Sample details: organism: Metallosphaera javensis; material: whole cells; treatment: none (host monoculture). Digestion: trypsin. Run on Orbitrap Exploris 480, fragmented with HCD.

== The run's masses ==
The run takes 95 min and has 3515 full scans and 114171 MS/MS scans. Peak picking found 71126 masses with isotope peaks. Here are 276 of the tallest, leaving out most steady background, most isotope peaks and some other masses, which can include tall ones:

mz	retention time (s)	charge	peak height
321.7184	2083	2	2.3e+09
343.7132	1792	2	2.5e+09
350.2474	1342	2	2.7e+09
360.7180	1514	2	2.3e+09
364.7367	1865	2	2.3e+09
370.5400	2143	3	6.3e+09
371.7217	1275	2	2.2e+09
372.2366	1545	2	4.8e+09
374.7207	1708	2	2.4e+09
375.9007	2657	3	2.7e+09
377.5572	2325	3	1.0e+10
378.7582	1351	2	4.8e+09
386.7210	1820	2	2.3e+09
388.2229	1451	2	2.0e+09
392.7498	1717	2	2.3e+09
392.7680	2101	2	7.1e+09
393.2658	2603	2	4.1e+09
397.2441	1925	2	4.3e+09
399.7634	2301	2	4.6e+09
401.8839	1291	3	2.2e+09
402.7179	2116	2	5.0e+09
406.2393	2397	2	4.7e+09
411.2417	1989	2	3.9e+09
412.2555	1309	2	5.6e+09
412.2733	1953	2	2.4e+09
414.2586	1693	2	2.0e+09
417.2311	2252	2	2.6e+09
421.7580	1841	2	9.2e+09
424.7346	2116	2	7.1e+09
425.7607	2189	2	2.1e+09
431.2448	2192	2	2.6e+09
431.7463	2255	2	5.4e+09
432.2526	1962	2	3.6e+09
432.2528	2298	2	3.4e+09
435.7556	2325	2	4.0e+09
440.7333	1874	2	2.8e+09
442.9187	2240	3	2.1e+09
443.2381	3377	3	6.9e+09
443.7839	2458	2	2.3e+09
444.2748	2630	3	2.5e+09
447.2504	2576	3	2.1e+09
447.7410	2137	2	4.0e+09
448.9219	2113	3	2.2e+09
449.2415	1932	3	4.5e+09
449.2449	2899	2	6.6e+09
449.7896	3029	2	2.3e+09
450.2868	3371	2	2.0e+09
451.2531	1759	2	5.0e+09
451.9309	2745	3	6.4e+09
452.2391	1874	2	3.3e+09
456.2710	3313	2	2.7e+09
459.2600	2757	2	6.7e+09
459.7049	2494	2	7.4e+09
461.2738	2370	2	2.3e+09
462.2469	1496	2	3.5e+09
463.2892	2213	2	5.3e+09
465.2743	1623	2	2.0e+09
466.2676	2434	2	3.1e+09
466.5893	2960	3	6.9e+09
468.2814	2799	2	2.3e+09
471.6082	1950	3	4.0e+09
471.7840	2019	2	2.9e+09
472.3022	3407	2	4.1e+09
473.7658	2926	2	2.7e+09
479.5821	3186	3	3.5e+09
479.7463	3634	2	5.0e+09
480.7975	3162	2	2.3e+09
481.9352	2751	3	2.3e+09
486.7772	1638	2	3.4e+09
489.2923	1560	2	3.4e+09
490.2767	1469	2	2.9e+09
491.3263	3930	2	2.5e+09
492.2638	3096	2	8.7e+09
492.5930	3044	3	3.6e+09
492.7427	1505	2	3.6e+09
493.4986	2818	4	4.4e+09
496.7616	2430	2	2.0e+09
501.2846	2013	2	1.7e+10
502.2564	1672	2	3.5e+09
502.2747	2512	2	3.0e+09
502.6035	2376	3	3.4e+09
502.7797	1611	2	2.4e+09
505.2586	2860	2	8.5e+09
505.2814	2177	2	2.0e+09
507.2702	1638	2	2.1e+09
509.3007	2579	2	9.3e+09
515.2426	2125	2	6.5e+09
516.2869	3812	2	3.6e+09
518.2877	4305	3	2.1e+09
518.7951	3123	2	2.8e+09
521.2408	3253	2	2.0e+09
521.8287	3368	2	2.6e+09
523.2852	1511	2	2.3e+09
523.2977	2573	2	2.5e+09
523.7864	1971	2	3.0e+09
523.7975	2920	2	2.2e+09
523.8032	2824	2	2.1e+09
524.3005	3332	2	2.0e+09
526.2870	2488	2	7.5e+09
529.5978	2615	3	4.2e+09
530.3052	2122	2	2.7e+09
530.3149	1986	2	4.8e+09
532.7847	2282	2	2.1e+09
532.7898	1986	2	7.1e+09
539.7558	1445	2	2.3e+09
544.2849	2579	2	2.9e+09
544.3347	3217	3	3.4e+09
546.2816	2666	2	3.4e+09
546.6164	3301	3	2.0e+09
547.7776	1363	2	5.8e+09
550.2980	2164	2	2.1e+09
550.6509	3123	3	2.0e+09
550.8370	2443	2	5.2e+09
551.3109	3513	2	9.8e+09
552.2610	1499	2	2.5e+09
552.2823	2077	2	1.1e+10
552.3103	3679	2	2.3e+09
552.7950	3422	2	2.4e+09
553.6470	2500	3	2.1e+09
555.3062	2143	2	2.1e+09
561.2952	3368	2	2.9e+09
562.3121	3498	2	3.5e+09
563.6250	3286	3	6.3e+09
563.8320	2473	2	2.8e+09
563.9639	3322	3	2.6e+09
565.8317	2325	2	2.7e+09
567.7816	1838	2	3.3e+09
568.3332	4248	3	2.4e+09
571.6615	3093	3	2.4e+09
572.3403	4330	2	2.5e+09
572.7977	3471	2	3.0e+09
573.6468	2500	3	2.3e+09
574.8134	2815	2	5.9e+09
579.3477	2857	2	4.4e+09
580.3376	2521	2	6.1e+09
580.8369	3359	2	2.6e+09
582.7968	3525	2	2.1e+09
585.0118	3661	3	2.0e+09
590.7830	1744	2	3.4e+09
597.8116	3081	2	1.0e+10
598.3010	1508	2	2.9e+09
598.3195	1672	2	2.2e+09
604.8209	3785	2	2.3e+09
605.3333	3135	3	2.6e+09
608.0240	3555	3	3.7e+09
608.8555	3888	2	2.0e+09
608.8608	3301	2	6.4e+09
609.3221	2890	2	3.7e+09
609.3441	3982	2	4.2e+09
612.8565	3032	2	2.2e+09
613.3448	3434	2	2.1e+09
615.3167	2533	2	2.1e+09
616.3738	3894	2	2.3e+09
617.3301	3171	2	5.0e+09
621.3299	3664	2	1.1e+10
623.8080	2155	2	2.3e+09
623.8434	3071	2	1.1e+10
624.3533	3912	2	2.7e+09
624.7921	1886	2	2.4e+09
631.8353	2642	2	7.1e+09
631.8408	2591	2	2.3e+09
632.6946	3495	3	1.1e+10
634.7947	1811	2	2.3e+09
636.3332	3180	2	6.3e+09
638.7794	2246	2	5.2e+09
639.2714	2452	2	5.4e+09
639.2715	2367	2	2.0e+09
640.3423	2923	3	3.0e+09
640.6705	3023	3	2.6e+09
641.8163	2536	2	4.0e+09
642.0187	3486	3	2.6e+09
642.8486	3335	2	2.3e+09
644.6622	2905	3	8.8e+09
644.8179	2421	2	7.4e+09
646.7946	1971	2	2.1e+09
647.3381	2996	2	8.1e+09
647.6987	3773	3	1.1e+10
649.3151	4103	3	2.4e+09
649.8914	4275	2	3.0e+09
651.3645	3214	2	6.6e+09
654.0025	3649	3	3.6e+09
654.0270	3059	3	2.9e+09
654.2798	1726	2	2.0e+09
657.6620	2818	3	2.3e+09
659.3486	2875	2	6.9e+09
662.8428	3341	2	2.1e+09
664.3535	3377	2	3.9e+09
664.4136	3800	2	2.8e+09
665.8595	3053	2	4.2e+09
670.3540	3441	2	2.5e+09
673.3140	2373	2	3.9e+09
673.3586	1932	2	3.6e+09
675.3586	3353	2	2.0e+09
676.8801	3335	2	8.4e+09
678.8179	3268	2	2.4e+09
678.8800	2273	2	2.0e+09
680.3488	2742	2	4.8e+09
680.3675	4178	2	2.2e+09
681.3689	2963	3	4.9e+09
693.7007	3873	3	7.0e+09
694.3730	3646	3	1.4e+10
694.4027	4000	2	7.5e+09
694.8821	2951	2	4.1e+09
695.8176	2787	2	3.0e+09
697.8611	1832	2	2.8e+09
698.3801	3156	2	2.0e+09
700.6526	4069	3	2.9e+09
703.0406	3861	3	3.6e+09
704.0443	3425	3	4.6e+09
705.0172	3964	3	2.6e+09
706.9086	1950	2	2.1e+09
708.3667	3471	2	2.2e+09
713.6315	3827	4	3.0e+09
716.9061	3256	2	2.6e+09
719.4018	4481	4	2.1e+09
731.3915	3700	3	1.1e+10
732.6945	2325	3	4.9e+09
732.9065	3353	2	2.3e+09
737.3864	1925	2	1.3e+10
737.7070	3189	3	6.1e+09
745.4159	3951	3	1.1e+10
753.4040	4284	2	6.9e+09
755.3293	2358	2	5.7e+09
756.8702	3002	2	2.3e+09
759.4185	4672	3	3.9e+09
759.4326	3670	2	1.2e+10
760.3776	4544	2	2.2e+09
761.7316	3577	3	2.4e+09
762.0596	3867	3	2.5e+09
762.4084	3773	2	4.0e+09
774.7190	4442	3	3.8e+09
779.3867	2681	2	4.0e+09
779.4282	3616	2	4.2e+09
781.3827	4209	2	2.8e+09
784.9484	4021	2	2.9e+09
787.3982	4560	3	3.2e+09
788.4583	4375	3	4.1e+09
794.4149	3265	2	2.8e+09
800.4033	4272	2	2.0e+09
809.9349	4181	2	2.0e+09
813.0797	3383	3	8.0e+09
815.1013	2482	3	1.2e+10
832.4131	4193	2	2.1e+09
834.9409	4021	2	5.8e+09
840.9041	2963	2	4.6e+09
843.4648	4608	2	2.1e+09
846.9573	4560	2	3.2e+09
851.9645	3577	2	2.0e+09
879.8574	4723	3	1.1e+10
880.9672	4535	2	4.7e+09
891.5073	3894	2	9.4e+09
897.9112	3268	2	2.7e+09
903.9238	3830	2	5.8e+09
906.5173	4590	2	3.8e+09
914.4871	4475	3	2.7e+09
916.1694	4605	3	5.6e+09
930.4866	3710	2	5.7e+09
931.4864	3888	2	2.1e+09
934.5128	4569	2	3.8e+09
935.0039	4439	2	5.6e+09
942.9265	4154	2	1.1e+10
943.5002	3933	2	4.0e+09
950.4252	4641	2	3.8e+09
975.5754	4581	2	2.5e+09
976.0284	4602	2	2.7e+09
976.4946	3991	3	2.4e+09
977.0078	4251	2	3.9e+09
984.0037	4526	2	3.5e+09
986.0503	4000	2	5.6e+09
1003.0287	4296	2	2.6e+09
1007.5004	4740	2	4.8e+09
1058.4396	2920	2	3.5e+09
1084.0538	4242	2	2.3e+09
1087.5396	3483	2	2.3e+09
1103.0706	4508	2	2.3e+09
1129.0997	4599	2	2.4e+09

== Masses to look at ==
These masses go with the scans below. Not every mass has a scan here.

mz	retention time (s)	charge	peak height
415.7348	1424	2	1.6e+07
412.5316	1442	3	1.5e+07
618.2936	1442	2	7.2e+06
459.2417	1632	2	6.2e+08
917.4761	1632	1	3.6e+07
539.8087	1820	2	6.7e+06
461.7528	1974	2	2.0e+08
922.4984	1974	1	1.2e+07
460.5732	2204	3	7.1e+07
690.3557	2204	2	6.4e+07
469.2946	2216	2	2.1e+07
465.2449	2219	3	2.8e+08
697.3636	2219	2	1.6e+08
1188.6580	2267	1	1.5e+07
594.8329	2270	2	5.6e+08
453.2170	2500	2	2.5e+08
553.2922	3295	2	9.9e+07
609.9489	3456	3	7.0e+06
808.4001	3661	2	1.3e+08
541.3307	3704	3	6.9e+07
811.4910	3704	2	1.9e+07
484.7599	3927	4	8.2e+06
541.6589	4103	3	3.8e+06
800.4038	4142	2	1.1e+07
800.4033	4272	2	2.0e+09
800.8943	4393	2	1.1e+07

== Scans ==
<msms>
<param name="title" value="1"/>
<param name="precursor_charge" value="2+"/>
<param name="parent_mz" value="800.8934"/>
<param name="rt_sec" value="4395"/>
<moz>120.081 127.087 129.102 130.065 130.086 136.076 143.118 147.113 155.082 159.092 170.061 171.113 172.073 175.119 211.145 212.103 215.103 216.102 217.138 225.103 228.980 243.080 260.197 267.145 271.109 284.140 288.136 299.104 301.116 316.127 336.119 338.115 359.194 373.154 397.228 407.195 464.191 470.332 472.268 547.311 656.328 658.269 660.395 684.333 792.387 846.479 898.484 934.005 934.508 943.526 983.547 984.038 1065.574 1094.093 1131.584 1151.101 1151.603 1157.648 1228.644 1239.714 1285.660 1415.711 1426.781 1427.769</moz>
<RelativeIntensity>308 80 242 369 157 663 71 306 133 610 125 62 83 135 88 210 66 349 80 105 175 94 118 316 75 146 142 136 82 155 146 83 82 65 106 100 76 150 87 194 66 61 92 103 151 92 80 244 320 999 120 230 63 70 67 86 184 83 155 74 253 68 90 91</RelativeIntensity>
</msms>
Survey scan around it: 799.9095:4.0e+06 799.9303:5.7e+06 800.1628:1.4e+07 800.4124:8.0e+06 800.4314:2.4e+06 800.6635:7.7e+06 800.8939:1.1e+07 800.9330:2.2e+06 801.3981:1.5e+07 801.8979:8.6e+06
Interpretation: WEGPGMPWLSQ(deam)ALK
How sure: 0.95
Fragment assignments:
m/z 129.102: y1-18
m/z 130.086: y1-17
m/z 147.113: y1
m/z 159.092: imm. W
m/z 212.103: int. GPG
m/z 260.197: y2
m/z 288.136: a2
m/z 316.127: b2
m/z 373.154: b3
m/z 397.228: int. PWL
m/z 472.268: y8^2
m/z 547.311: y5
m/z 658.269: b6
m/z 660.395: y6
m/z 684.333: int. PWLSQ(deam)A
m/z 792.387: precursor-17^2
m/z 846.479: y7
m/z 943.526: y8
m/z 1131.584: y10
m/z 1228.644: y11
m/z 1285.660: y12

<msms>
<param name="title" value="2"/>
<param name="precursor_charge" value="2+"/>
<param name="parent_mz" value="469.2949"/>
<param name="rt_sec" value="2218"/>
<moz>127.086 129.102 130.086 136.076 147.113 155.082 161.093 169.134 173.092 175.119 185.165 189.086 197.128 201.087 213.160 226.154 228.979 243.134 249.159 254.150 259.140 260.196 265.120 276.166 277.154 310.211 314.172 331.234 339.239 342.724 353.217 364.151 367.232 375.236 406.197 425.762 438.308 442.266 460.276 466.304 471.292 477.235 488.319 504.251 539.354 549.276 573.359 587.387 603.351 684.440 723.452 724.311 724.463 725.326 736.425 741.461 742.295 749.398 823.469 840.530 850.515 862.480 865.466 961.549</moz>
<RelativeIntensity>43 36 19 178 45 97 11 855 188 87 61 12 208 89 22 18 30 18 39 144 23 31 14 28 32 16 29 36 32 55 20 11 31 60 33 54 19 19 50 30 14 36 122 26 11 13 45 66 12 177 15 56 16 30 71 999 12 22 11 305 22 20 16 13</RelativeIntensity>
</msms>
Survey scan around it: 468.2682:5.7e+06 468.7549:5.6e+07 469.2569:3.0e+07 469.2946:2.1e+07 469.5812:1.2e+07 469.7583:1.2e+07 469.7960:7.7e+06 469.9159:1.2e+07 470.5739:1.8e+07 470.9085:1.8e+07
Interpretation: PVGPVIVTR
How sure: 0.99
Fragment assignments:
m/z 127.086: int. GP-28
m/z 155.082: int. GP
m/z 169.134: a2
m/z 175.119: y1
m/z 185.165: int. VI-28
m/z 197.128: b2
m/z 213.160: int. VI
m/z 226.154: a3
m/z 254.150: b3
m/z 259.140: y2-17
m/z 276.166: y2
m/z 310.211: int. PVI
m/z 342.724: y6^2
m/z 353.217: int. VGPV
m/z 367.232: int. GPVI
m/z 375.236: y3
m/z 471.292: y4-17
m/z 488.319: y4
m/z 587.387: y5
m/z 684.440: y6
m/z 723.452: y7-18
m/z 741.461: y7
m/z 840.530: y8

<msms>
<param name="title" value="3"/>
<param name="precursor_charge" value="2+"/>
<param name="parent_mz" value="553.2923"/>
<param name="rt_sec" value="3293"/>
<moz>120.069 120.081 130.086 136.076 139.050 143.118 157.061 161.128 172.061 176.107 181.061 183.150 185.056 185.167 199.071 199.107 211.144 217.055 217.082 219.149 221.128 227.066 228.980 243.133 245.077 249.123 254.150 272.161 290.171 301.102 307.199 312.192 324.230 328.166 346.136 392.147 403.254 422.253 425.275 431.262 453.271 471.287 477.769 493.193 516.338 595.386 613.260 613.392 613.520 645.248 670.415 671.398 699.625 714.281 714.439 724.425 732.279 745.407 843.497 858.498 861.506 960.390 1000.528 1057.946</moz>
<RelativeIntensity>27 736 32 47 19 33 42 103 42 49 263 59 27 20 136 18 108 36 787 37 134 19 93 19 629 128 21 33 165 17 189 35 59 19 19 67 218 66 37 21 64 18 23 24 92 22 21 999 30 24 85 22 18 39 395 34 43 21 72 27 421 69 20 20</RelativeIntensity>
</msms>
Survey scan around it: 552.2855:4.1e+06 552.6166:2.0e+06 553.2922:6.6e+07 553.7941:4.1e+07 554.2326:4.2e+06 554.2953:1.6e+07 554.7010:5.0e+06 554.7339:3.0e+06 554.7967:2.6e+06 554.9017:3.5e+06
Interpretation: DEFTPLLEK(me)
How sure: 0.85
Other contenders: DEFTPLLE(me)K (confidence 0.05)
Fragment assignments (first sequence):
m/z 120.081: imm. F
m/z 143.118: y1-18
m/z 161.128: y1
m/z 183.150: int. PL-28
m/z 199.107: int. TP
m/z 211.144: int. PL
m/z 217.082: a2
m/z 221.128: int. FT-28
m/z 227.066: b2-18
m/z 243.133: int. LE
m/z 245.077: b2
m/z 249.123: int. FT
m/z 272.161: y2-18
m/z 290.171: y2
m/z 307.199: y5^2
m/z 312.192: int. TPL
m/z 324.230: int. PLL
m/z 392.147: b3
m/z 403.254: y3
m/z 422.253: y7-18^2
m/z 425.275: int. TPLL
m/z 431.262: y7^2
m/z 453.271: int. PLLE
m/z 493.193: b4
m/z 516.338: y4
m/z 595.386: y5-18
m/z 613.392: y5
m/z 714.439: y6
m/z 843.497: y7-18
m/z 861.506: y7

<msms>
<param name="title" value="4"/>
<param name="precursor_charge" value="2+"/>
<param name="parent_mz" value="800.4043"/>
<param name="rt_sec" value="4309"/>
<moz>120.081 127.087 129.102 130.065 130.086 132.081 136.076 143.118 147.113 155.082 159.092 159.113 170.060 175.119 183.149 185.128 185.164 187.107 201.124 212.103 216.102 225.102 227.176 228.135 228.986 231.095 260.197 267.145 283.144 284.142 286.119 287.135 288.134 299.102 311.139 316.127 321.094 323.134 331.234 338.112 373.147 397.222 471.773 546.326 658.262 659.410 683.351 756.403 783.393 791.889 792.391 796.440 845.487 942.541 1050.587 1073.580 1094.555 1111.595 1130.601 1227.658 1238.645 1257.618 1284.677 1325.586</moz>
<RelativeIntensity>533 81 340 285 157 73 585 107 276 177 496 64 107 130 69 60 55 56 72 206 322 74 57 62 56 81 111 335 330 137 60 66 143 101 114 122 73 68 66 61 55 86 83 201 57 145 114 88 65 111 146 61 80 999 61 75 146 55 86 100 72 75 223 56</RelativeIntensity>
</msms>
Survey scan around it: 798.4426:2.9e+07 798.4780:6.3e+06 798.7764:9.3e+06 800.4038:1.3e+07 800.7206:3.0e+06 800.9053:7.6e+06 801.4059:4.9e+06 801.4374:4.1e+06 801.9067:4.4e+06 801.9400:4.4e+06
Against scan 1, the neutral mass is about 0.98 Da lighter. Shared peaks include that scan's b2, b3, b6, y1 and y2. Moved by the same mass, divided by the ion's charge: scan 1's y5 to 546.326, y6 to 659.410, y7 to 845.487, y8 to 942.541, y8^2 to 471.773.
Interpretation: WEGPGMPWLSQALK
How sure: 0.99
Fragment assignments:
m/z 129.102: y1-18
m/z 130.086: y1-17
m/z 147.113: y1
m/z 159.092: imm. W
m/z 212.103: int. GPG
m/z 260.197: y2
m/z 287.135: int. SQA
m/z 288.134: a2
m/z 316.127: b2
m/z 331.234: y3
m/z 373.147: b3
m/z 397.222: int. PWL
m/z 471.773: y8^2
m/z 546.326: y5
m/z 658.262: b6
m/z 659.410: y6
m/z 683.351: int. PWLSQA
m/z 791.889: precursor-17^2
m/z 792.391: precursor-17^2 13C
m/z 845.487: y7
m/z 942.541: y8
m/z 1073.580: y9
m/z 1130.601: y10
m/z 1227.658: y11
m/z 1284.677: y12

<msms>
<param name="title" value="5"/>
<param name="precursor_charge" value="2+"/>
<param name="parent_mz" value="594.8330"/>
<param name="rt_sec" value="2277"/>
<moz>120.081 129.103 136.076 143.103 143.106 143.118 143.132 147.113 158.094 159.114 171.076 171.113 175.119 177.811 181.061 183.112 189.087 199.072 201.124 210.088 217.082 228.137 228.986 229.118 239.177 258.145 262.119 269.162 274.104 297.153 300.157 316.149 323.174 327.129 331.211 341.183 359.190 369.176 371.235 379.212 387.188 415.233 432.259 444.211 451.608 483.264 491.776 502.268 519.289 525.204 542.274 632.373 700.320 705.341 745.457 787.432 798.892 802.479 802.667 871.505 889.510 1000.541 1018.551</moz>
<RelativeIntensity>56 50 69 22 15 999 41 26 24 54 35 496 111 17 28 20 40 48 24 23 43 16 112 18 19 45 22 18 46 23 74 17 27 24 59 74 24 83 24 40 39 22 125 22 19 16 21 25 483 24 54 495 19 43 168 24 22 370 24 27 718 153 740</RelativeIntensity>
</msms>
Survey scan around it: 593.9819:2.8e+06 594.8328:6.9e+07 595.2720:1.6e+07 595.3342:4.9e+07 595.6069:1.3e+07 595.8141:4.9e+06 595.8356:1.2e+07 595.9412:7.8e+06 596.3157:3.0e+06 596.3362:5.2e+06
Interpretation: AVESGLLSTGVR
How sure: 0.99
Fragment assignments:
m/z 143.118: a2
m/z 158.094: y1-17
m/z 171.076: int. ST-18
m/z 171.113: b2
m/z 175.119: y1
m/z 183.112: int. LS-18
m/z 189.087: int. ST
m/z 199.072: int. ES-18
m/z 201.124: int. LS
m/z 217.082: int. ES
m/z 229.118: int. VE
m/z 258.145: int. SGL
m/z 274.104: int. ESG
m/z 300.157: b3
m/z 316.149: int. VES
m/z 331.211: y3
m/z 359.190: a4
m/z 369.176: b4-18
m/z 387.188: b4
m/z 415.233: y4-17
m/z 432.259: y4
m/z 444.211: b5
m/z 502.268: y5-17
m/z 519.289: y5
m/z 632.373: y6
m/z 745.457: y7
m/z 802.479: y8
m/z 871.505: y9-18
m/z 889.510: y9
m/z 1000.541: y10-18
m/z 1018.551: y10
Looks chimeric with: GNHESPLTNEYYGFR (3+, m/z 595.27): y3 379.212, b5 525.204, y4 542.274, y5 705.341

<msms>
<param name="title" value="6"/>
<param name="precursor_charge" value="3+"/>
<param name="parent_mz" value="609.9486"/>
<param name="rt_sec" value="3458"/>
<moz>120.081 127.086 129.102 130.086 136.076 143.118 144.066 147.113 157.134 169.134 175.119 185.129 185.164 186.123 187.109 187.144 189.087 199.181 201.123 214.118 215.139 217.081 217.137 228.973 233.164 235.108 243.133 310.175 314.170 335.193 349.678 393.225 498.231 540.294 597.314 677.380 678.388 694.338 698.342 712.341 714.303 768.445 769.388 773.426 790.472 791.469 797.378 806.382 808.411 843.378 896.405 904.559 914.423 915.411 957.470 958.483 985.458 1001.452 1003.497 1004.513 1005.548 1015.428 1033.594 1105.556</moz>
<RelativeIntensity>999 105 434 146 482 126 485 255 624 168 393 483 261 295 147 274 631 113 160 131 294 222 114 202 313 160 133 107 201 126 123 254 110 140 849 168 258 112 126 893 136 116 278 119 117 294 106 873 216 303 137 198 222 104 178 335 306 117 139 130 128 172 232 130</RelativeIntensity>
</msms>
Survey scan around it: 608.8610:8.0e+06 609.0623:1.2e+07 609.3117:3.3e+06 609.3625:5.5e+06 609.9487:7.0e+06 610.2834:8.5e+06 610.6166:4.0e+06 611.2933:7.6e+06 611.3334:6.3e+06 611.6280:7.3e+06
Interpretation: no reliable match

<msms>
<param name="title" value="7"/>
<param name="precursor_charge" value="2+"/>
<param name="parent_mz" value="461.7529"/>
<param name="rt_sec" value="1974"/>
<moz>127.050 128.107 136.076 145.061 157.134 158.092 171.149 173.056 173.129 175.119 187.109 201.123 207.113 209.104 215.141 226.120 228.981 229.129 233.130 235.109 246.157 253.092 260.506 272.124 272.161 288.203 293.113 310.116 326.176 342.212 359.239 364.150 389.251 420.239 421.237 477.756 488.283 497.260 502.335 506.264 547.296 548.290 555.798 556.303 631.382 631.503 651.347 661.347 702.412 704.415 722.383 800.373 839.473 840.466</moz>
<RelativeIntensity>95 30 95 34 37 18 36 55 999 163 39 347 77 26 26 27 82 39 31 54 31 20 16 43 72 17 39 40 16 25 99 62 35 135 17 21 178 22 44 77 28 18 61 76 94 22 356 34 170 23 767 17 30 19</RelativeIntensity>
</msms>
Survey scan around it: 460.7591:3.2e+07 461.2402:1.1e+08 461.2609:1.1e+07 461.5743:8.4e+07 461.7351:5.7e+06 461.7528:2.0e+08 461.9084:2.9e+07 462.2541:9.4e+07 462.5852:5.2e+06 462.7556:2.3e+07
Interpretation: SLAYEIAR
How sure: 0.99
Fragment assignments:
m/z 136.076: imm. Y
m/z 158.092: y1-17
m/z 173.129: a2
m/z 175.119: y1
m/z 201.123: b2
m/z 207.113: int. AY-28
m/z 229.129: y2-17
m/z 235.109: int. AY
m/z 246.157: y2
m/z 272.161: b3
m/z 293.113: int. YE
m/z 326.176: y5^2
m/z 342.212: y3-17
m/z 359.239: y3
m/z 364.150: int. AYE
m/z 488.283: y4
m/z 651.347: y5
m/z 722.383: y6
Looks chimeric with: GDVVGDHAEITIR (3+, m/z 461.24): b2 173.056, b3 272.124, y2 288.203, y3 389.251, y4 502.335, y6 702.412, y7 839.473

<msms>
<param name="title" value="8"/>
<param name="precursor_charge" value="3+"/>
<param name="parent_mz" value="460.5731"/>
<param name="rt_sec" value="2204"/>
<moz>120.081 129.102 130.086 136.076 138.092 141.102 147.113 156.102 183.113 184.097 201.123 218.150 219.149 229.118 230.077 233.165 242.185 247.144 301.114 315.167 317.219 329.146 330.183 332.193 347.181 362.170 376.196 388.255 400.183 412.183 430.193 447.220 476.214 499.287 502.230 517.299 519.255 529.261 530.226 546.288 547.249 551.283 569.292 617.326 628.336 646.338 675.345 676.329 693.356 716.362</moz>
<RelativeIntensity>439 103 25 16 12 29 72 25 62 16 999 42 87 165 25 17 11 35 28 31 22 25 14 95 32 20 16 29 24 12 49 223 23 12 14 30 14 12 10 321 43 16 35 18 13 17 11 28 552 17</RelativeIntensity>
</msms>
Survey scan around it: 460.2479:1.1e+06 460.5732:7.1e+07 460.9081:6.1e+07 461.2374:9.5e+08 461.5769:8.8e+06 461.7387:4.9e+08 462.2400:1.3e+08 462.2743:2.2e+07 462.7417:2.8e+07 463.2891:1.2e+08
Interpretation: ESLKEFEEAGIK
How sure: 0.90
Fragment assignments:
m/z 120.081: imm. F
m/z 129.102: y1-18
m/z 130.086: y1-17
m/z 147.113: y1
m/z 242.185: y2-18
m/z 317.219: y3
m/z 388.255: y4
m/z 499.287: y5-18
m/z 517.299: y5
m/z 569.292: b5-18
m/z 617.326: y11-17^2
m/z 628.336: y6-18
m/z 646.338: y6
m/z 716.362: b6-18

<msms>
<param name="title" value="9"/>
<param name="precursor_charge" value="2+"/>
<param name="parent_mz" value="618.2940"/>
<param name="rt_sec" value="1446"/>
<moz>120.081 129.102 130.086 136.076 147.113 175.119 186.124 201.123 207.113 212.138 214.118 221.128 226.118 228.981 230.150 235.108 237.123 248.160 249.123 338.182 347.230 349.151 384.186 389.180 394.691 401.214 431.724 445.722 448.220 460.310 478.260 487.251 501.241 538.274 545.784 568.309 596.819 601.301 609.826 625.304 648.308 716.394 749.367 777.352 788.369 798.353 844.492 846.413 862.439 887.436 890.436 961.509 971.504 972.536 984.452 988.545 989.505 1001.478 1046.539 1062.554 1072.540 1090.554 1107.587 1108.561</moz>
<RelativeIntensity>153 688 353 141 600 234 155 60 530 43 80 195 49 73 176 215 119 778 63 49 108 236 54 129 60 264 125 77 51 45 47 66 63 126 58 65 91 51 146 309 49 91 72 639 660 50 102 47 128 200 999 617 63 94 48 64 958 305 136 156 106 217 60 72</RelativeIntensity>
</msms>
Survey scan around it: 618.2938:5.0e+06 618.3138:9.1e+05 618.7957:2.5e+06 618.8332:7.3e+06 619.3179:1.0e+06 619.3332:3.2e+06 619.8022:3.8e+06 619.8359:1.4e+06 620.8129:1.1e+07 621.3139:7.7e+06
Interpretation: SFNVYSHPER
How sure: 0.99
Fragment assignments:
m/z 120.081: imm. F
m/z 136.076: imm. Y
m/z 175.119: y1
m/z 207.113: a2
m/z 235.108: b2
m/z 349.151: b3
m/z 384.186: y3-17
m/z 394.691: y6^2
m/z 401.214: y3
m/z 448.220: b4
m/z 501.241: y8^2
m/z 538.274: y4
m/z 625.304: y5
m/z 788.369: y6
m/z 887.436: y7
m/z 984.452: y8-17
m/z 1001.478: y8

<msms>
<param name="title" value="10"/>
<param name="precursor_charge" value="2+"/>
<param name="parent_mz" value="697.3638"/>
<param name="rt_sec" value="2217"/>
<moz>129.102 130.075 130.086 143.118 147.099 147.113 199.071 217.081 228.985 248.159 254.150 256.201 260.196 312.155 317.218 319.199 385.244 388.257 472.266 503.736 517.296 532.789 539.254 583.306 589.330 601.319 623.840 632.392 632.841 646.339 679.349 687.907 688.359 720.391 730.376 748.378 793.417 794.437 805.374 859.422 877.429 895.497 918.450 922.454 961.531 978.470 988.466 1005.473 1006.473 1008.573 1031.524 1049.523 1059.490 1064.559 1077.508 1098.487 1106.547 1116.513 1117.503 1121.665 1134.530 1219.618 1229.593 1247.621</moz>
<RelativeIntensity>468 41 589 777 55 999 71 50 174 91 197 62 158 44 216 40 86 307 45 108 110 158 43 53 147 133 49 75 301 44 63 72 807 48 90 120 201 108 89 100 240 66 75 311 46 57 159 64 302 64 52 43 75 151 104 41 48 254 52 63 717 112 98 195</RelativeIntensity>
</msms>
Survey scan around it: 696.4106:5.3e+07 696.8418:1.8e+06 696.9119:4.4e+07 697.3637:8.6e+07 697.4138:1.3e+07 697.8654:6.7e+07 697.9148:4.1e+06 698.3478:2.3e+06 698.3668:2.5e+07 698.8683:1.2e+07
Relative to scan 8, the neutral mass is about 14.02 Da heavier. Recurring here: scan 8's y1, y3, y4, y5 and y6.
Interpretation: ESLK(me)EFEEAGIK
How sure: 0.85
Other contenders: another sequence or form (confidence 0.15)
Fragment assignments:
m/z 129.102: y1-18
m/z 130.086: y1-17
m/z 147.113: y1
m/z 199.071: b2-18
m/z 217.081: b2
m/z 256.201: int. LK(me)
m/z 260.196: y2
m/z 312.155: b3-18
m/z 317.218: y3
m/z 385.244: int. LK(me)E
m/z 388.257: y4
m/z 503.736: b8^2
m/z 517.296: y5
m/z 532.789: y9^2
m/z 539.254: b9^2
m/z 583.306: b5-18
m/z 589.330: y10^2
m/z 601.319: b5
m/z 623.840: y11-18^2
m/z 632.841: y11^2
m/z 646.339: y6
m/z 688.359: precursor-18^2
m/z 720.391: a6
m/z 730.376: b6-18
m/z 748.378: b6
m/z 793.417: y7
m/z 859.422: b7-18
m/z 877.429: b7
m/z 922.454: y8
m/z 978.470: a8
m/z 988.466: b8-18
m/z 1006.473: b8
m/z 1059.490: b9-18
m/z 1064.559: y9
m/z 1077.508: b9
m/z 1116.513: b10-18
m/z 1117.503: b10-17
m/z 1134.530: b10
m/z 1219.618: a11
m/z 1229.593: b11-18
m/z 1247.621: b11

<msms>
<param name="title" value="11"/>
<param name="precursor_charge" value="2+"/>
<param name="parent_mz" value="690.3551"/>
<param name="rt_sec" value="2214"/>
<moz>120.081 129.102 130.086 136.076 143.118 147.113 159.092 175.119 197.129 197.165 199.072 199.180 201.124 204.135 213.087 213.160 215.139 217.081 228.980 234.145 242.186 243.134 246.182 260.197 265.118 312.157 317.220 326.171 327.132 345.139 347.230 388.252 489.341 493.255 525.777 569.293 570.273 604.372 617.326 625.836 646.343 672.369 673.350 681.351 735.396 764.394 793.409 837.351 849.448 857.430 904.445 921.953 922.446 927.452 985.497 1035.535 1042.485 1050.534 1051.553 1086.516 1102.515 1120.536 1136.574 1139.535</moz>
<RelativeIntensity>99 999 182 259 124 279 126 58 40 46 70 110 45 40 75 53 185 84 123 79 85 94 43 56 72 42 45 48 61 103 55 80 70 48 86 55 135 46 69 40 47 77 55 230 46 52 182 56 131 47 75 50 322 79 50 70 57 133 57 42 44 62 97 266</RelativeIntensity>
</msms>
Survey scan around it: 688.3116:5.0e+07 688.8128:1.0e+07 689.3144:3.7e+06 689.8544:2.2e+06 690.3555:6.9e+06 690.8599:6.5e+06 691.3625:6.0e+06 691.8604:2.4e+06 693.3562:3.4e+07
Same neutral mass as scan 8, in a different charge state and at about the same time. Recurring here: that scan's y1, y3, y4 and y6.
Interpretation: ESLKEFEEAGIK
How sure: 0.99
Fragment assignments:
m/z 120.081: imm. F
m/z 129.102: y1-18
m/z 130.086: y1-17
m/z 147.113: y1
m/z 199.072: b2-18
m/z 217.081: b2
m/z 260.197: y2
m/z 312.157: b3-18
m/z 317.220: y3
m/z 388.252: y4
m/z 525.777: y9^2
m/z 569.293: b5-18
m/z 570.273: b5-17
m/z 617.326: y11-17^2
m/z 625.836: y11^2
m/z 646.343: y6
m/z 681.351: precursor-18^2
m/z 793.409: y7
m/z 904.445: y8-18
m/z 922.446: y8
m/z 1050.534: y9
m/z 1102.515: b10-18
m/z 1120.536: b10
Looks chimeric with: KIPDYFGEQVGK (2+, m/z 690.86): y2 204.135, b2 242.186, b6 764.394, y8 927.452, y9 1042.485, y10 1139.535

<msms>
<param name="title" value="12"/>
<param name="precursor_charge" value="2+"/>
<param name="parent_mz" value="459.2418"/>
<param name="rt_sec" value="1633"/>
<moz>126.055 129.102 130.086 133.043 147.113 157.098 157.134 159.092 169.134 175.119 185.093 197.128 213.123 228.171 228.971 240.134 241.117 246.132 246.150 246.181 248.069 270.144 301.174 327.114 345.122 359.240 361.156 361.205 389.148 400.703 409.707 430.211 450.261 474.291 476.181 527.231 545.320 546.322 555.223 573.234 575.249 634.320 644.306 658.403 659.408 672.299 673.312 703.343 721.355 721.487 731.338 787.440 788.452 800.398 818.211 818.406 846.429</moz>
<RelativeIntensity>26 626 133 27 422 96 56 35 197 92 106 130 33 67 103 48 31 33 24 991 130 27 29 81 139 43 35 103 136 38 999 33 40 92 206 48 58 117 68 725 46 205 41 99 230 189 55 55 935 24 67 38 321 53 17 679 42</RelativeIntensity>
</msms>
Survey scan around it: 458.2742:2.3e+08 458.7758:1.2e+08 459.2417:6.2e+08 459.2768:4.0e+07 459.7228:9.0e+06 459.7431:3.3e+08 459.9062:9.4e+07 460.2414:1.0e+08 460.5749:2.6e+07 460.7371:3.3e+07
Interpretation: VPSC(cam)LDVK
How sure: 0.99
Fragment assignments:
m/z 129.102: y1-18
m/z 130.086: y1-17
m/z 133.043: imm. C(cam)
m/z 147.113: y1
m/z 157.098: int. PS-28
m/z 169.134: a2
m/z 185.093: int. PS
m/z 197.128: b2
m/z 228.171: y2-18
m/z 246.181: y2
m/z 248.069: int. SC(cam)
m/z 327.114: int. PSC(cam)-18
m/z 345.122: int. PSC(cam)
m/z 361.156: int. SC(cam)L
m/z 361.205: y3
m/z 389.148: int. C(cam)LD
m/z 400.703: y7-18^2
m/z 409.707: y7^2
m/z 474.291: y4
m/z 476.181: int. SC(cam)LD
m/z 573.234: int. PSC(cam)LD
m/z 634.320: y5
m/z 644.306: a6
m/z 672.299: b6
m/z 703.343: y6-18
m/z 721.355: y6
m/z 800.398: y7-18
m/z 818.406: y7
Looks chimeric with: KEIWLAR (2+, m/z 458.27): y1 175.119, y3 359.240, y4 545.320, y5 658.403, y6 787.440

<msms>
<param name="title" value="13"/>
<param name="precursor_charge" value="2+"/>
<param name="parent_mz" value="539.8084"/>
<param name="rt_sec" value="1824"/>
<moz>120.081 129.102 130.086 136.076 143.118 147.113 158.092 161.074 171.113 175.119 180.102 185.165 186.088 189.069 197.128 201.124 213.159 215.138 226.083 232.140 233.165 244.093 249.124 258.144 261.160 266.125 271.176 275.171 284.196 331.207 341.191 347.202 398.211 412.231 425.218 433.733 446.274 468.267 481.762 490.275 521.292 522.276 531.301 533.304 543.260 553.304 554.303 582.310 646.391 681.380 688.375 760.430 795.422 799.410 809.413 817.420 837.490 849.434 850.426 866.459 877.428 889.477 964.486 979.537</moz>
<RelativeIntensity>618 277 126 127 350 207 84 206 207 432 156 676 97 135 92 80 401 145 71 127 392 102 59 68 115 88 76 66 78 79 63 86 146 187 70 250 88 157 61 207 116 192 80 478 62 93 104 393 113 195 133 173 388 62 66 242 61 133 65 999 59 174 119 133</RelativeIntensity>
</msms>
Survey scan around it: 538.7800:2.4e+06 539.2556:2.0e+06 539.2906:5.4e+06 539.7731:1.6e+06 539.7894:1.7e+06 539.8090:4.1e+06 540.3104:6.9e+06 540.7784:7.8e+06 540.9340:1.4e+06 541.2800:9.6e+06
Interpretation: VLANVNHVGR
How sure: 0.99
Fragment assignments:
m/z 158.092: y1-17
m/z 175.119: y1
m/z 185.165: a2
m/z 186.088: int. AN
m/z 213.159: b2
m/z 232.140: y2
m/z 284.196: b3
m/z 331.207: y3
m/z 341.191: y6^2
m/z 398.211: y7^2
m/z 425.218: y8-17^2
m/z 433.733: y8^2
m/z 468.267: y4
m/z 481.762: y9-17^2
m/z 490.275: y9^2
m/z 531.301: precursor-17^2
m/z 582.310: y5
m/z 681.380: y6
m/z 795.422: y7
m/z 849.434: y8-17
m/z 866.459: y8
m/z 979.537: y9

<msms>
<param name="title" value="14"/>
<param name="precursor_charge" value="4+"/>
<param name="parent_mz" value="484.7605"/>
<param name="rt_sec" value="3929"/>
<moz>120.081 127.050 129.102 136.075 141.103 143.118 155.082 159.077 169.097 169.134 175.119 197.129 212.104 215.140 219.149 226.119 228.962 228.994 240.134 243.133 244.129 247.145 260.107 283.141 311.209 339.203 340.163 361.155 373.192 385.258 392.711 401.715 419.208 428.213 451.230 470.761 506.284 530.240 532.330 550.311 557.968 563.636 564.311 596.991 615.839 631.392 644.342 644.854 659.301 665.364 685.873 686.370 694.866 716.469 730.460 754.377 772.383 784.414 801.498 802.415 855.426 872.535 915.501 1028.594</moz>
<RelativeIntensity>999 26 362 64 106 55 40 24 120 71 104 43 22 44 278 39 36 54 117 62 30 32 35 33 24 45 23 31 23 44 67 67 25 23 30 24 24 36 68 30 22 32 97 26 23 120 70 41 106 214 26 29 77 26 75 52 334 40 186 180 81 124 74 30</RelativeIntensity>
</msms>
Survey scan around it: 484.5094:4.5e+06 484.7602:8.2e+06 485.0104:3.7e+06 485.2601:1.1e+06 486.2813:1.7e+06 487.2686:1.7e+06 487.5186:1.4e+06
Interpretation: FVGDKTGMALLHTLFER as its M+1 isotope
How sure: 0.99
Fragment assignments:
m/z 120.081: imm. F
m/z 159.077: int. TG
m/z 175.119: y1
m/z 197.129: int. TL-18
m/z 215.140: int. TL
m/z 219.149: a2
m/z 226.119: y3^2
m/z 244.129: int. DK
m/z 247.145: b2
m/z 260.107: int. GMA
m/z 361.155: int. TGMA
m/z 373.192: int. GMAL
m/z 392.711: y6-18^2
m/z 401.715: y6^2
m/z 451.230: y3
m/z 506.284: y13^3
m/z 550.311: y9^2
m/z 563.636: y15^3
m/z 564.311: y4
m/z 615.839: y10^2
m/z 644.342: y11^2
m/z 665.364: y5
m/z 685.873: y12-18^2
m/z 686.370: b13^2
m/z 694.866: y12^2
m/z 784.414: y6-18
m/z 802.415: y6
m/z 915.501: y7
m/z 1028.594: y8

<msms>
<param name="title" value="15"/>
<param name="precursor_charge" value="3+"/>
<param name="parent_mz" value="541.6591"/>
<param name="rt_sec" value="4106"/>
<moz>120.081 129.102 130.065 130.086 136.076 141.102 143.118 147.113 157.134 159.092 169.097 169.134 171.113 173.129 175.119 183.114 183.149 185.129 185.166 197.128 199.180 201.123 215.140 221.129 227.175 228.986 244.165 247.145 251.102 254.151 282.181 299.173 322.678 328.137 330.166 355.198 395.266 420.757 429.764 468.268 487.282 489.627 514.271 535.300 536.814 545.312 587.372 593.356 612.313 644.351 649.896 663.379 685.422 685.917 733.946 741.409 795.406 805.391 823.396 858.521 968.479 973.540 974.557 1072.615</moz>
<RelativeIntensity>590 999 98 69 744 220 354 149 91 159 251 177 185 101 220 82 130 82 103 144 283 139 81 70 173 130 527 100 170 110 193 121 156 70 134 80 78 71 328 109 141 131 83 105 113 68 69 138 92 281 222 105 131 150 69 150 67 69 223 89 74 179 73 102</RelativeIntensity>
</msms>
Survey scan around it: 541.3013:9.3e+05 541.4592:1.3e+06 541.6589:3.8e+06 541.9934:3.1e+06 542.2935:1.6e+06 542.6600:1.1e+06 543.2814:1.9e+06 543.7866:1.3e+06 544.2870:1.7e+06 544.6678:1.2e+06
Interpretation: GVPALLIN(deam)EKWLIR
How sure: 0.85
Other contenders: another sequence or form (confidence 0.15)
Fragment assignments:
m/z 129.102: a2
m/z 159.092: imm. W
m/z 175.119: y1
m/z 254.151: b3
m/z 282.181: int. PAL
m/z 395.266: int. PALL
m/z 489.627: y12^3
m/z 536.814: y8^2
m/z 587.372: y4
m/z 593.356: y9^2
m/z 649.896: y10^2
m/z 685.422: y11^2
m/z 685.917: y11^2 13C
m/z 733.946: y12^2
m/z 1072.615: y8

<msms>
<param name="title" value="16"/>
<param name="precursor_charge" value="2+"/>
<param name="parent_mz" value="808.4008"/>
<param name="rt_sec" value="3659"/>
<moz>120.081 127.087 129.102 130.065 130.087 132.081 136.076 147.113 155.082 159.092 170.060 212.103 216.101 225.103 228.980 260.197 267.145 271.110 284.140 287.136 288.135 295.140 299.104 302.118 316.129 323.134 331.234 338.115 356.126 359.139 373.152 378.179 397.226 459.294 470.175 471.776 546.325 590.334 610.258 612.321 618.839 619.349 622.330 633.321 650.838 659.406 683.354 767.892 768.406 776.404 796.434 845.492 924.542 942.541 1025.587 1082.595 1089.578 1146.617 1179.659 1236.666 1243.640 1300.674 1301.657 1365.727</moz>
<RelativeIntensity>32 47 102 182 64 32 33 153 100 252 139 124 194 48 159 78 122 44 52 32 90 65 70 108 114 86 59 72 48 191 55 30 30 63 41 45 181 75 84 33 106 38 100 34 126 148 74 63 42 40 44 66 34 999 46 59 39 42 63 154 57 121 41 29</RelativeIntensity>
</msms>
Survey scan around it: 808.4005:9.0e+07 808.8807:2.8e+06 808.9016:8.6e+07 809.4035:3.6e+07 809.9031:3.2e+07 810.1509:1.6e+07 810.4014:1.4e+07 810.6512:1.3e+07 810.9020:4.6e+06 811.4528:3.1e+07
Relative to scan 4, this peptide measures about 15.99 Da heavier. The peaks in common include scan 4's y1, y2, y3, y5, y6, y7, y8 and y8^2. Moved by the same mass: scan 4's y9 to 1089.578, y12 to 1300.674.
Interpretation: WEGPGM(ox)PWLSQALK
How sure: 0.99
Fragment assignments:
m/z 127.087: int. GP-28
m/z 129.102: y1-18
m/z 130.087: y1-17
m/z 147.113: y1
m/z 155.082: int. GP
m/z 159.092: imm. W
m/z 212.103: int. GPG
m/z 260.197: y2
m/z 284.140: int. PW
m/z 287.136: int. SQA
m/z 288.135: a2
m/z 302.118: int. PGM(ox)
m/z 316.129: b2
m/z 331.234: y3
m/z 359.139: int. GPGM(ox)
m/z 373.152: b3
m/z 397.226: int. PWL
m/z 459.294: y4
m/z 471.776: y8^2
m/z 546.325: y5
m/z 590.334: y11-64^2
m/z 618.839: y12-64^2
m/z 622.330: y11^2
m/z 650.838: y12^2
m/z 659.406: y6
m/z 683.354: int. PWLSQA
m/z 776.404: precursor-64^2
m/z 845.492: y7
m/z 942.541: y8
m/z 1082.595: y10-64
m/z 1089.578: y9
m/z 1179.659: y11-64
m/z 1300.674: y12
m/z 1365.727: y13-64

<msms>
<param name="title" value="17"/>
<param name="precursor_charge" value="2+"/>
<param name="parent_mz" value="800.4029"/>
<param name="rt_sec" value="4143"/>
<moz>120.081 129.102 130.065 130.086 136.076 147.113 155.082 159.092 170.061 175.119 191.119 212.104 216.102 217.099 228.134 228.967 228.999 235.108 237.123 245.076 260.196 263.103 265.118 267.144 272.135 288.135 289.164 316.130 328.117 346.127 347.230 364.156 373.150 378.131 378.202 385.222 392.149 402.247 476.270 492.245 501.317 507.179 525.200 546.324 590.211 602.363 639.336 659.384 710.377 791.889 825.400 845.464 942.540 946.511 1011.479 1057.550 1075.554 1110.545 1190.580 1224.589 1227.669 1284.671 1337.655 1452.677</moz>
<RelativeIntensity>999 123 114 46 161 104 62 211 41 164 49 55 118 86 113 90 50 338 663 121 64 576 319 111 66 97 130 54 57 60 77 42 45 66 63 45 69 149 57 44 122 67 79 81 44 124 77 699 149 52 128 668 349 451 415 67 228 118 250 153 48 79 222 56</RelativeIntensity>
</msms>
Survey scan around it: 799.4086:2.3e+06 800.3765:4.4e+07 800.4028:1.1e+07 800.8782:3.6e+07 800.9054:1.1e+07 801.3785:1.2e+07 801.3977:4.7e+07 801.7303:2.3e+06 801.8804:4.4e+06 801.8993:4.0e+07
The same precursor as scan 4, but 3 min earlier. Recurring here: scan 4's b2, b3, y1, y2, y5, y8, y11 and y12.
Interpretation: WEGPGMPWLSQALK
How sure: 0.90
Fragment assignments:
m/z 129.102: y1-18
m/z 130.086: y1-17
m/z 147.113: y1
m/z 159.092: imm. W
m/z 260.196: y2
m/z 288.135: a2
m/z 316.130: b2
m/z 373.150: b3
m/z 546.324: y5
m/z 791.889: precursor-17^2
m/z 942.540: y8
m/z 1227.669: y11
m/z 1284.671: y12
Looks chimeric with: FDFDETWGTVINR (2+, m/z 800.38): y1 175.119, b2 263.103, y2 289.164, y3 402.247, y4 501.317, b4 525.200, y5 602.363, y6 659.384, y7 845.464, y8 946.511, y9 1075.554, y10 1190.580, y11 1337.655, y12 1452.677

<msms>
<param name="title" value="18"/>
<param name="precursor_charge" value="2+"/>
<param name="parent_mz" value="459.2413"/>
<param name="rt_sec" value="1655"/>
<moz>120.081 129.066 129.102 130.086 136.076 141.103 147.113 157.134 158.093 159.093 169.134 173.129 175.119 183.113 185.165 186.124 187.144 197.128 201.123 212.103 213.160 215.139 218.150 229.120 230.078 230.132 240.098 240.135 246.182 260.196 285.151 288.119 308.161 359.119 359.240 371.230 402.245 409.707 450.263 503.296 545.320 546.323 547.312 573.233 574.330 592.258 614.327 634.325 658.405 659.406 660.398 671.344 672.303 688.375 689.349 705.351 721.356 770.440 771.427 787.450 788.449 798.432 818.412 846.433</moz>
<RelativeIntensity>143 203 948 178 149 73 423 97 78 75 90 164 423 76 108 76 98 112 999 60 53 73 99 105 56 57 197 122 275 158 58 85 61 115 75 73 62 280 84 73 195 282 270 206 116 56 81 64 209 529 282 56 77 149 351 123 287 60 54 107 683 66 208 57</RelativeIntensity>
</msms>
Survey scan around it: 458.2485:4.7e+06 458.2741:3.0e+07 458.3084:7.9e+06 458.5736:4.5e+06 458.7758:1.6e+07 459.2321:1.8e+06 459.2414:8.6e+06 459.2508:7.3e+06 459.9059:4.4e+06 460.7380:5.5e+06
The same precursor as scan 12 and at about the same time. Shared peaks include scan 12's b2, b6, y1, y2, y5, y6, y7 and y7^2.
Interpretation: VPSC(cam)LDVK
How sure: 0.98
Fragment assignments:
m/z 129.102: y1-18
m/z 130.086: y1-17
m/z 147.113: y1
m/z 169.134: a2
m/z 197.128: b2
m/z 246.182: y2
m/z 409.707: y7^2
m/z 634.325: y5
m/z 672.303: b6
m/z 721.356: y6
m/z 818.412: y7
Looks chimeric with: KEIWLAR (2+, m/z 458.27): y1 175.119, y3 359.240, b3 371.230, y4 545.320, y5 658.405, y6 787.450

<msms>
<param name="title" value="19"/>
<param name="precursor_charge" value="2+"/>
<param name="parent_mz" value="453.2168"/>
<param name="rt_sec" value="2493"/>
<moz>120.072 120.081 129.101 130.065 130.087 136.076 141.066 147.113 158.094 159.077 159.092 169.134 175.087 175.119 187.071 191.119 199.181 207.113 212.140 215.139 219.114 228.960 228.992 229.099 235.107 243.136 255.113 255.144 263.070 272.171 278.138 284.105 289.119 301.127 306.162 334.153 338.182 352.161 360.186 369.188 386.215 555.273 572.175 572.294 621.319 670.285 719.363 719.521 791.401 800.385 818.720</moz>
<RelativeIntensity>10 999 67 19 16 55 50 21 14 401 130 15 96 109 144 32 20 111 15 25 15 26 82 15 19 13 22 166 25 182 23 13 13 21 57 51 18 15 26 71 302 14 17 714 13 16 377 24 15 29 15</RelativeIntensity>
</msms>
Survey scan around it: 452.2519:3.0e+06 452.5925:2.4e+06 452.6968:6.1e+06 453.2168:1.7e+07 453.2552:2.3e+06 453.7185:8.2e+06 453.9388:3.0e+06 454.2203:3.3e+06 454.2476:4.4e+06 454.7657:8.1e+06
Interpretation: DAFWNPR
How sure: 0.85
Other contenders: another sequence or form (confidence 0.15)
Fragment assignments:
m/z 120.081: imm. F
m/z 158.094: y1-17
m/z 159.077: a2
m/z 159.092: imm. W
m/z 175.119: y1
m/z 187.071: b2
m/z 191.119: int. AF-28
m/z 219.114: int. AF
m/z 255.144: y2-17
m/z 272.171: y2
m/z 278.138: y4-17^2
m/z 301.127: int. WN
m/z 306.162: int. FW-28
m/z 334.153: int. FW
m/z 360.186: y5^2
m/z 369.188: y3-17
m/z 386.215: y3
m/z 555.273: y4-17
m/z 572.294: y4
m/z 719.363: y5

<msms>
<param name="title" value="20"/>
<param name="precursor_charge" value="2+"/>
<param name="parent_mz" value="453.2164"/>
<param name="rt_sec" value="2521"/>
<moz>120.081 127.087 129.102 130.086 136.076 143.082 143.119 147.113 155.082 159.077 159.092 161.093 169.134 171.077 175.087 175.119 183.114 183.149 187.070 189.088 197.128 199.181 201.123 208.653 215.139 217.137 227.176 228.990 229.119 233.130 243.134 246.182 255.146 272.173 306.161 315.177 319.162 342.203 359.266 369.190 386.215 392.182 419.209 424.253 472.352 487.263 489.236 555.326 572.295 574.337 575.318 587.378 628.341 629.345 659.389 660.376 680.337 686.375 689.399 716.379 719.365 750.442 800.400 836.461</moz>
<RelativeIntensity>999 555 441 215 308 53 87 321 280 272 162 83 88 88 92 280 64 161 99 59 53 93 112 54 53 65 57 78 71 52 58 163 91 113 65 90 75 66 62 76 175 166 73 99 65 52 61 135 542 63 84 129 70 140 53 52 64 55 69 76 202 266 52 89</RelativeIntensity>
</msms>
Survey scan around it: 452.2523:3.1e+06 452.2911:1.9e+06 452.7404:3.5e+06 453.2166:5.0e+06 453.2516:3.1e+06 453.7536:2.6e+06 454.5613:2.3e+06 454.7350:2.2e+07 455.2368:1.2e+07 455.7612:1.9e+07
The same precursor as scan 19 and at about the same time. Recurring here: scan 19's b2, y1, y2, y3, y4 and y5.
Interpretation: DAFWNPR
How sure: 0.85
Other contenders: another sequence or form (confidence 0.15)
Fragment assignments:
m/z 120.081: imm. F
m/z 159.077: a2
m/z 159.092: imm. W
m/z 175.119: y1
m/z 187.070: b2
m/z 255.146: y2-17
m/z 272.173: y2
m/z 369.190: y3-17
m/z 386.215: y3
m/z 572.295: y4
m/z 719.365: y5

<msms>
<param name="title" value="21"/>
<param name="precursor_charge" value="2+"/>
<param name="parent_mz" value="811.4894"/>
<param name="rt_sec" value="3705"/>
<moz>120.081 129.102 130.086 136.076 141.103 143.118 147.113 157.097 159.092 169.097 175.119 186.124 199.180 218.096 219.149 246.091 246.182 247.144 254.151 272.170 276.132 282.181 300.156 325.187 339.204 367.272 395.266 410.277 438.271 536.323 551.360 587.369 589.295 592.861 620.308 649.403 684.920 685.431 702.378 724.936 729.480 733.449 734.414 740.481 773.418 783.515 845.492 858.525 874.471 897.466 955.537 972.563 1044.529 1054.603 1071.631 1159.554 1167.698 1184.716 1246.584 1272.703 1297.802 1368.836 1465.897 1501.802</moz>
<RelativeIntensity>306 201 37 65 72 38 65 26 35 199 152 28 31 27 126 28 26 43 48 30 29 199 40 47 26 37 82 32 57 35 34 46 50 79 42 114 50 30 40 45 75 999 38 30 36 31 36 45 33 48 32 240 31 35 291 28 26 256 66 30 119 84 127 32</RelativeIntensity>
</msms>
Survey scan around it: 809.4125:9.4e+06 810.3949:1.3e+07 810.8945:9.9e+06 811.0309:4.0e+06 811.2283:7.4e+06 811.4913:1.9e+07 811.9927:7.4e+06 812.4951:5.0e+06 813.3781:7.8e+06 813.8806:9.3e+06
Relative to scan 15, the neutral mass is about 0.99 Da lighter. Shared peaks include that scan's b3, y1 and y4. Shifted by that mass, divided by the ion's charge: that scan's y8 to 1071.631, y8^2 to 536.323, y9^2 to 592.861, y10^2 to 649.403, y11^2 to 684.920.
Interpretation: GVPALLINEKWLIR
How sure: 0.99
Fragment assignments:
m/z 129.102: a2
m/z 141.103: int. PA-28
m/z 157.097: b2
m/z 159.092: imm. W
m/z 169.097: int. PA
m/z 175.119: y1
m/z 254.151: b3
m/z 282.181: int. PAL
m/z 325.187: b4
m/z 395.266: int. PALL
m/z 410.277: a5
m/z 438.271: b5
m/z 536.323: y8^2
m/z 551.360: b6
m/z 587.369: y4
m/z 592.861: y9^2
m/z 649.403: y10^2
m/z 684.920: y11^2
m/z 724.936: y12-17^2
m/z 733.449: y12^2
m/z 1054.603: y8-17
m/z 1071.631: y8
m/z 1167.698: y9-17
m/z 1184.716: y9
m/z 1297.802: y10
m/z 1368.836: y11
m/z 1465.897: y12

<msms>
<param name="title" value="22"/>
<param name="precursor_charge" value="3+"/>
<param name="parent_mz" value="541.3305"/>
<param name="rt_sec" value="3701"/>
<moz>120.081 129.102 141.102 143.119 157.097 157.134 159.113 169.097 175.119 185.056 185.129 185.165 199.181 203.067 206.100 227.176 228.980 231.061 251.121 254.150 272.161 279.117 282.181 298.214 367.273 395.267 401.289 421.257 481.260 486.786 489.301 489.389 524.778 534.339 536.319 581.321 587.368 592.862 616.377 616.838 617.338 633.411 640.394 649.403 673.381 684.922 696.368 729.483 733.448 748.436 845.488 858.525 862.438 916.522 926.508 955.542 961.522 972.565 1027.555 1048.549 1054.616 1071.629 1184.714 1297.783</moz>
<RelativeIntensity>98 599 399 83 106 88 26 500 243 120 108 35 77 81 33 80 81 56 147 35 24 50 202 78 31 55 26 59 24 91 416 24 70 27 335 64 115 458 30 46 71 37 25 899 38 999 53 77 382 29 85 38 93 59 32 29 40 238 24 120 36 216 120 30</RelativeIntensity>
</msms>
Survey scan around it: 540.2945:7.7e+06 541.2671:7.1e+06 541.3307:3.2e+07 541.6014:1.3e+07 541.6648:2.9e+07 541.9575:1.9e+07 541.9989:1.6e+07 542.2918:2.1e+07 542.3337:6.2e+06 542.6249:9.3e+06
The same neutral mass as scan 21, in a different charge state and at about the same time. Shared peaks include scan 21's y4, y8, y8^2, y9, y9^2, y10^2, y11^2 and y12^2.
Interpretation: GVPALLINEKWLIR
How sure: 0.99
Fragment assignments:
m/z 129.102: a2
m/z 141.102: int. PA-28
m/z 157.097: b2
m/z 157.134: int. AL-28
m/z 169.097: int. PA
m/z 175.119: y1
m/z 185.129: int. AL
m/z 199.181: int. LL-28
m/z 227.176: int. LL
m/z 254.150: b3
m/z 282.181: int. PAL
m/z 298.214: int. ALL
m/z 395.267: int. PALL
m/z 401.289: y3
m/z 489.301: y12^3
m/z 536.319: y8^2
m/z 587.368: y4
m/z 592.862: y9^2
m/z 640.394: y10-18^2
m/z 649.403: y10^2
m/z 684.922: y11^2
m/z 733.448: y12^2
m/z 1071.629: y8
m/z 1184.714: y9

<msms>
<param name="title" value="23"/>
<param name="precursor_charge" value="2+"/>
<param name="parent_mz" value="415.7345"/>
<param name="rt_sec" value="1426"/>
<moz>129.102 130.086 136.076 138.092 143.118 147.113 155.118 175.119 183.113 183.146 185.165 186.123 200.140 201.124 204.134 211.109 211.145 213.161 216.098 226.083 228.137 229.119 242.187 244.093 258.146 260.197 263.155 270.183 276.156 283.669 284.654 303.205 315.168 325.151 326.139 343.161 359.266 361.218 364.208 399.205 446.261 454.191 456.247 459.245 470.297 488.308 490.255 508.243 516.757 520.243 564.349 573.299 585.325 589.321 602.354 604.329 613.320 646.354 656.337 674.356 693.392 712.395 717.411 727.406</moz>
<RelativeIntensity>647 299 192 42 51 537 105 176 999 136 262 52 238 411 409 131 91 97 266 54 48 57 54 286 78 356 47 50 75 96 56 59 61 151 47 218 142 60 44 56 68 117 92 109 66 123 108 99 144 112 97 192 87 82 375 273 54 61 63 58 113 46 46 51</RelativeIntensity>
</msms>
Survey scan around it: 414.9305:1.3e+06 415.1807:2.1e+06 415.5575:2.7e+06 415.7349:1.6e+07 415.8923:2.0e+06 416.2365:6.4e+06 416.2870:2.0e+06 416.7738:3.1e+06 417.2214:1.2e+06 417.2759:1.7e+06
Interpretation: EVNEVLK
How sure: 0.99
Fragment assignments:
m/z 129.102: y1-18
m/z 130.086: y1-17
m/z 147.113: y1
m/z 201.124: a2
m/z 211.109: b2-18
m/z 229.119: b2
m/z 242.187: y2-18
m/z 260.197: y2
m/z 315.168: a3
m/z 325.151: b3-18
m/z 326.139: b3-17
m/z 343.161: b3
m/z 359.266: y3
m/z 454.191: b4-18
m/z 456.247: int. NEVL
m/z 470.297: y4-18
m/z 488.308: y4
m/z 585.325: y5-17
m/z 602.354: y5

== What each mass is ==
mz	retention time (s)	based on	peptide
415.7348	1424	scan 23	EVNEVLK
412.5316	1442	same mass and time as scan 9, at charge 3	SFNVYSHPER
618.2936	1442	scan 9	SFNVYSHPER
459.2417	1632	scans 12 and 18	VPSC(cam)LDVK
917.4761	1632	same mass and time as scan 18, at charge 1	VPSC(cam)LDVK
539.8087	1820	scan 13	VLANVNHVGR
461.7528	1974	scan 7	SLAYEIAR
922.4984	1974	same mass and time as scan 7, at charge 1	SLAYEIAR
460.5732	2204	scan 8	ESLKEFEEAGIK
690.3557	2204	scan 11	ESLKEFEEAGIK
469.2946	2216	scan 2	PVGPVIVTR
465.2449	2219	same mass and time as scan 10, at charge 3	ESLK(me)EFEEAGIK
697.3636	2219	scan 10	ESLK(me)EFEEAGIK
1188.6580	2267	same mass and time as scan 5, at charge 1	AVESGLLSTGVR
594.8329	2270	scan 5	AVESGLLSTGVR
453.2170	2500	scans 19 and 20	DAFWNPR
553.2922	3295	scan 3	DEFTPLLEK(me) (site uncertain)
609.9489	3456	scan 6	no label
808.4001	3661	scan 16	WEGPGM(ox)PWLSQALK
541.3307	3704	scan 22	GVPALLINEKWLIR
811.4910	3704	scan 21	GVPALLINEKWLIR
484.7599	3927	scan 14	FVGDKTGMALLHTLFER as its M+1 isotope
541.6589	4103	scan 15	GVPALLIN(deam)EKWLIR
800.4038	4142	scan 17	WEGPGMPWLSQALK
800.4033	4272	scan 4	WEGPGMPWLSQALK
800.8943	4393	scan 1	WEGPGMPWLSQ(deam)ALK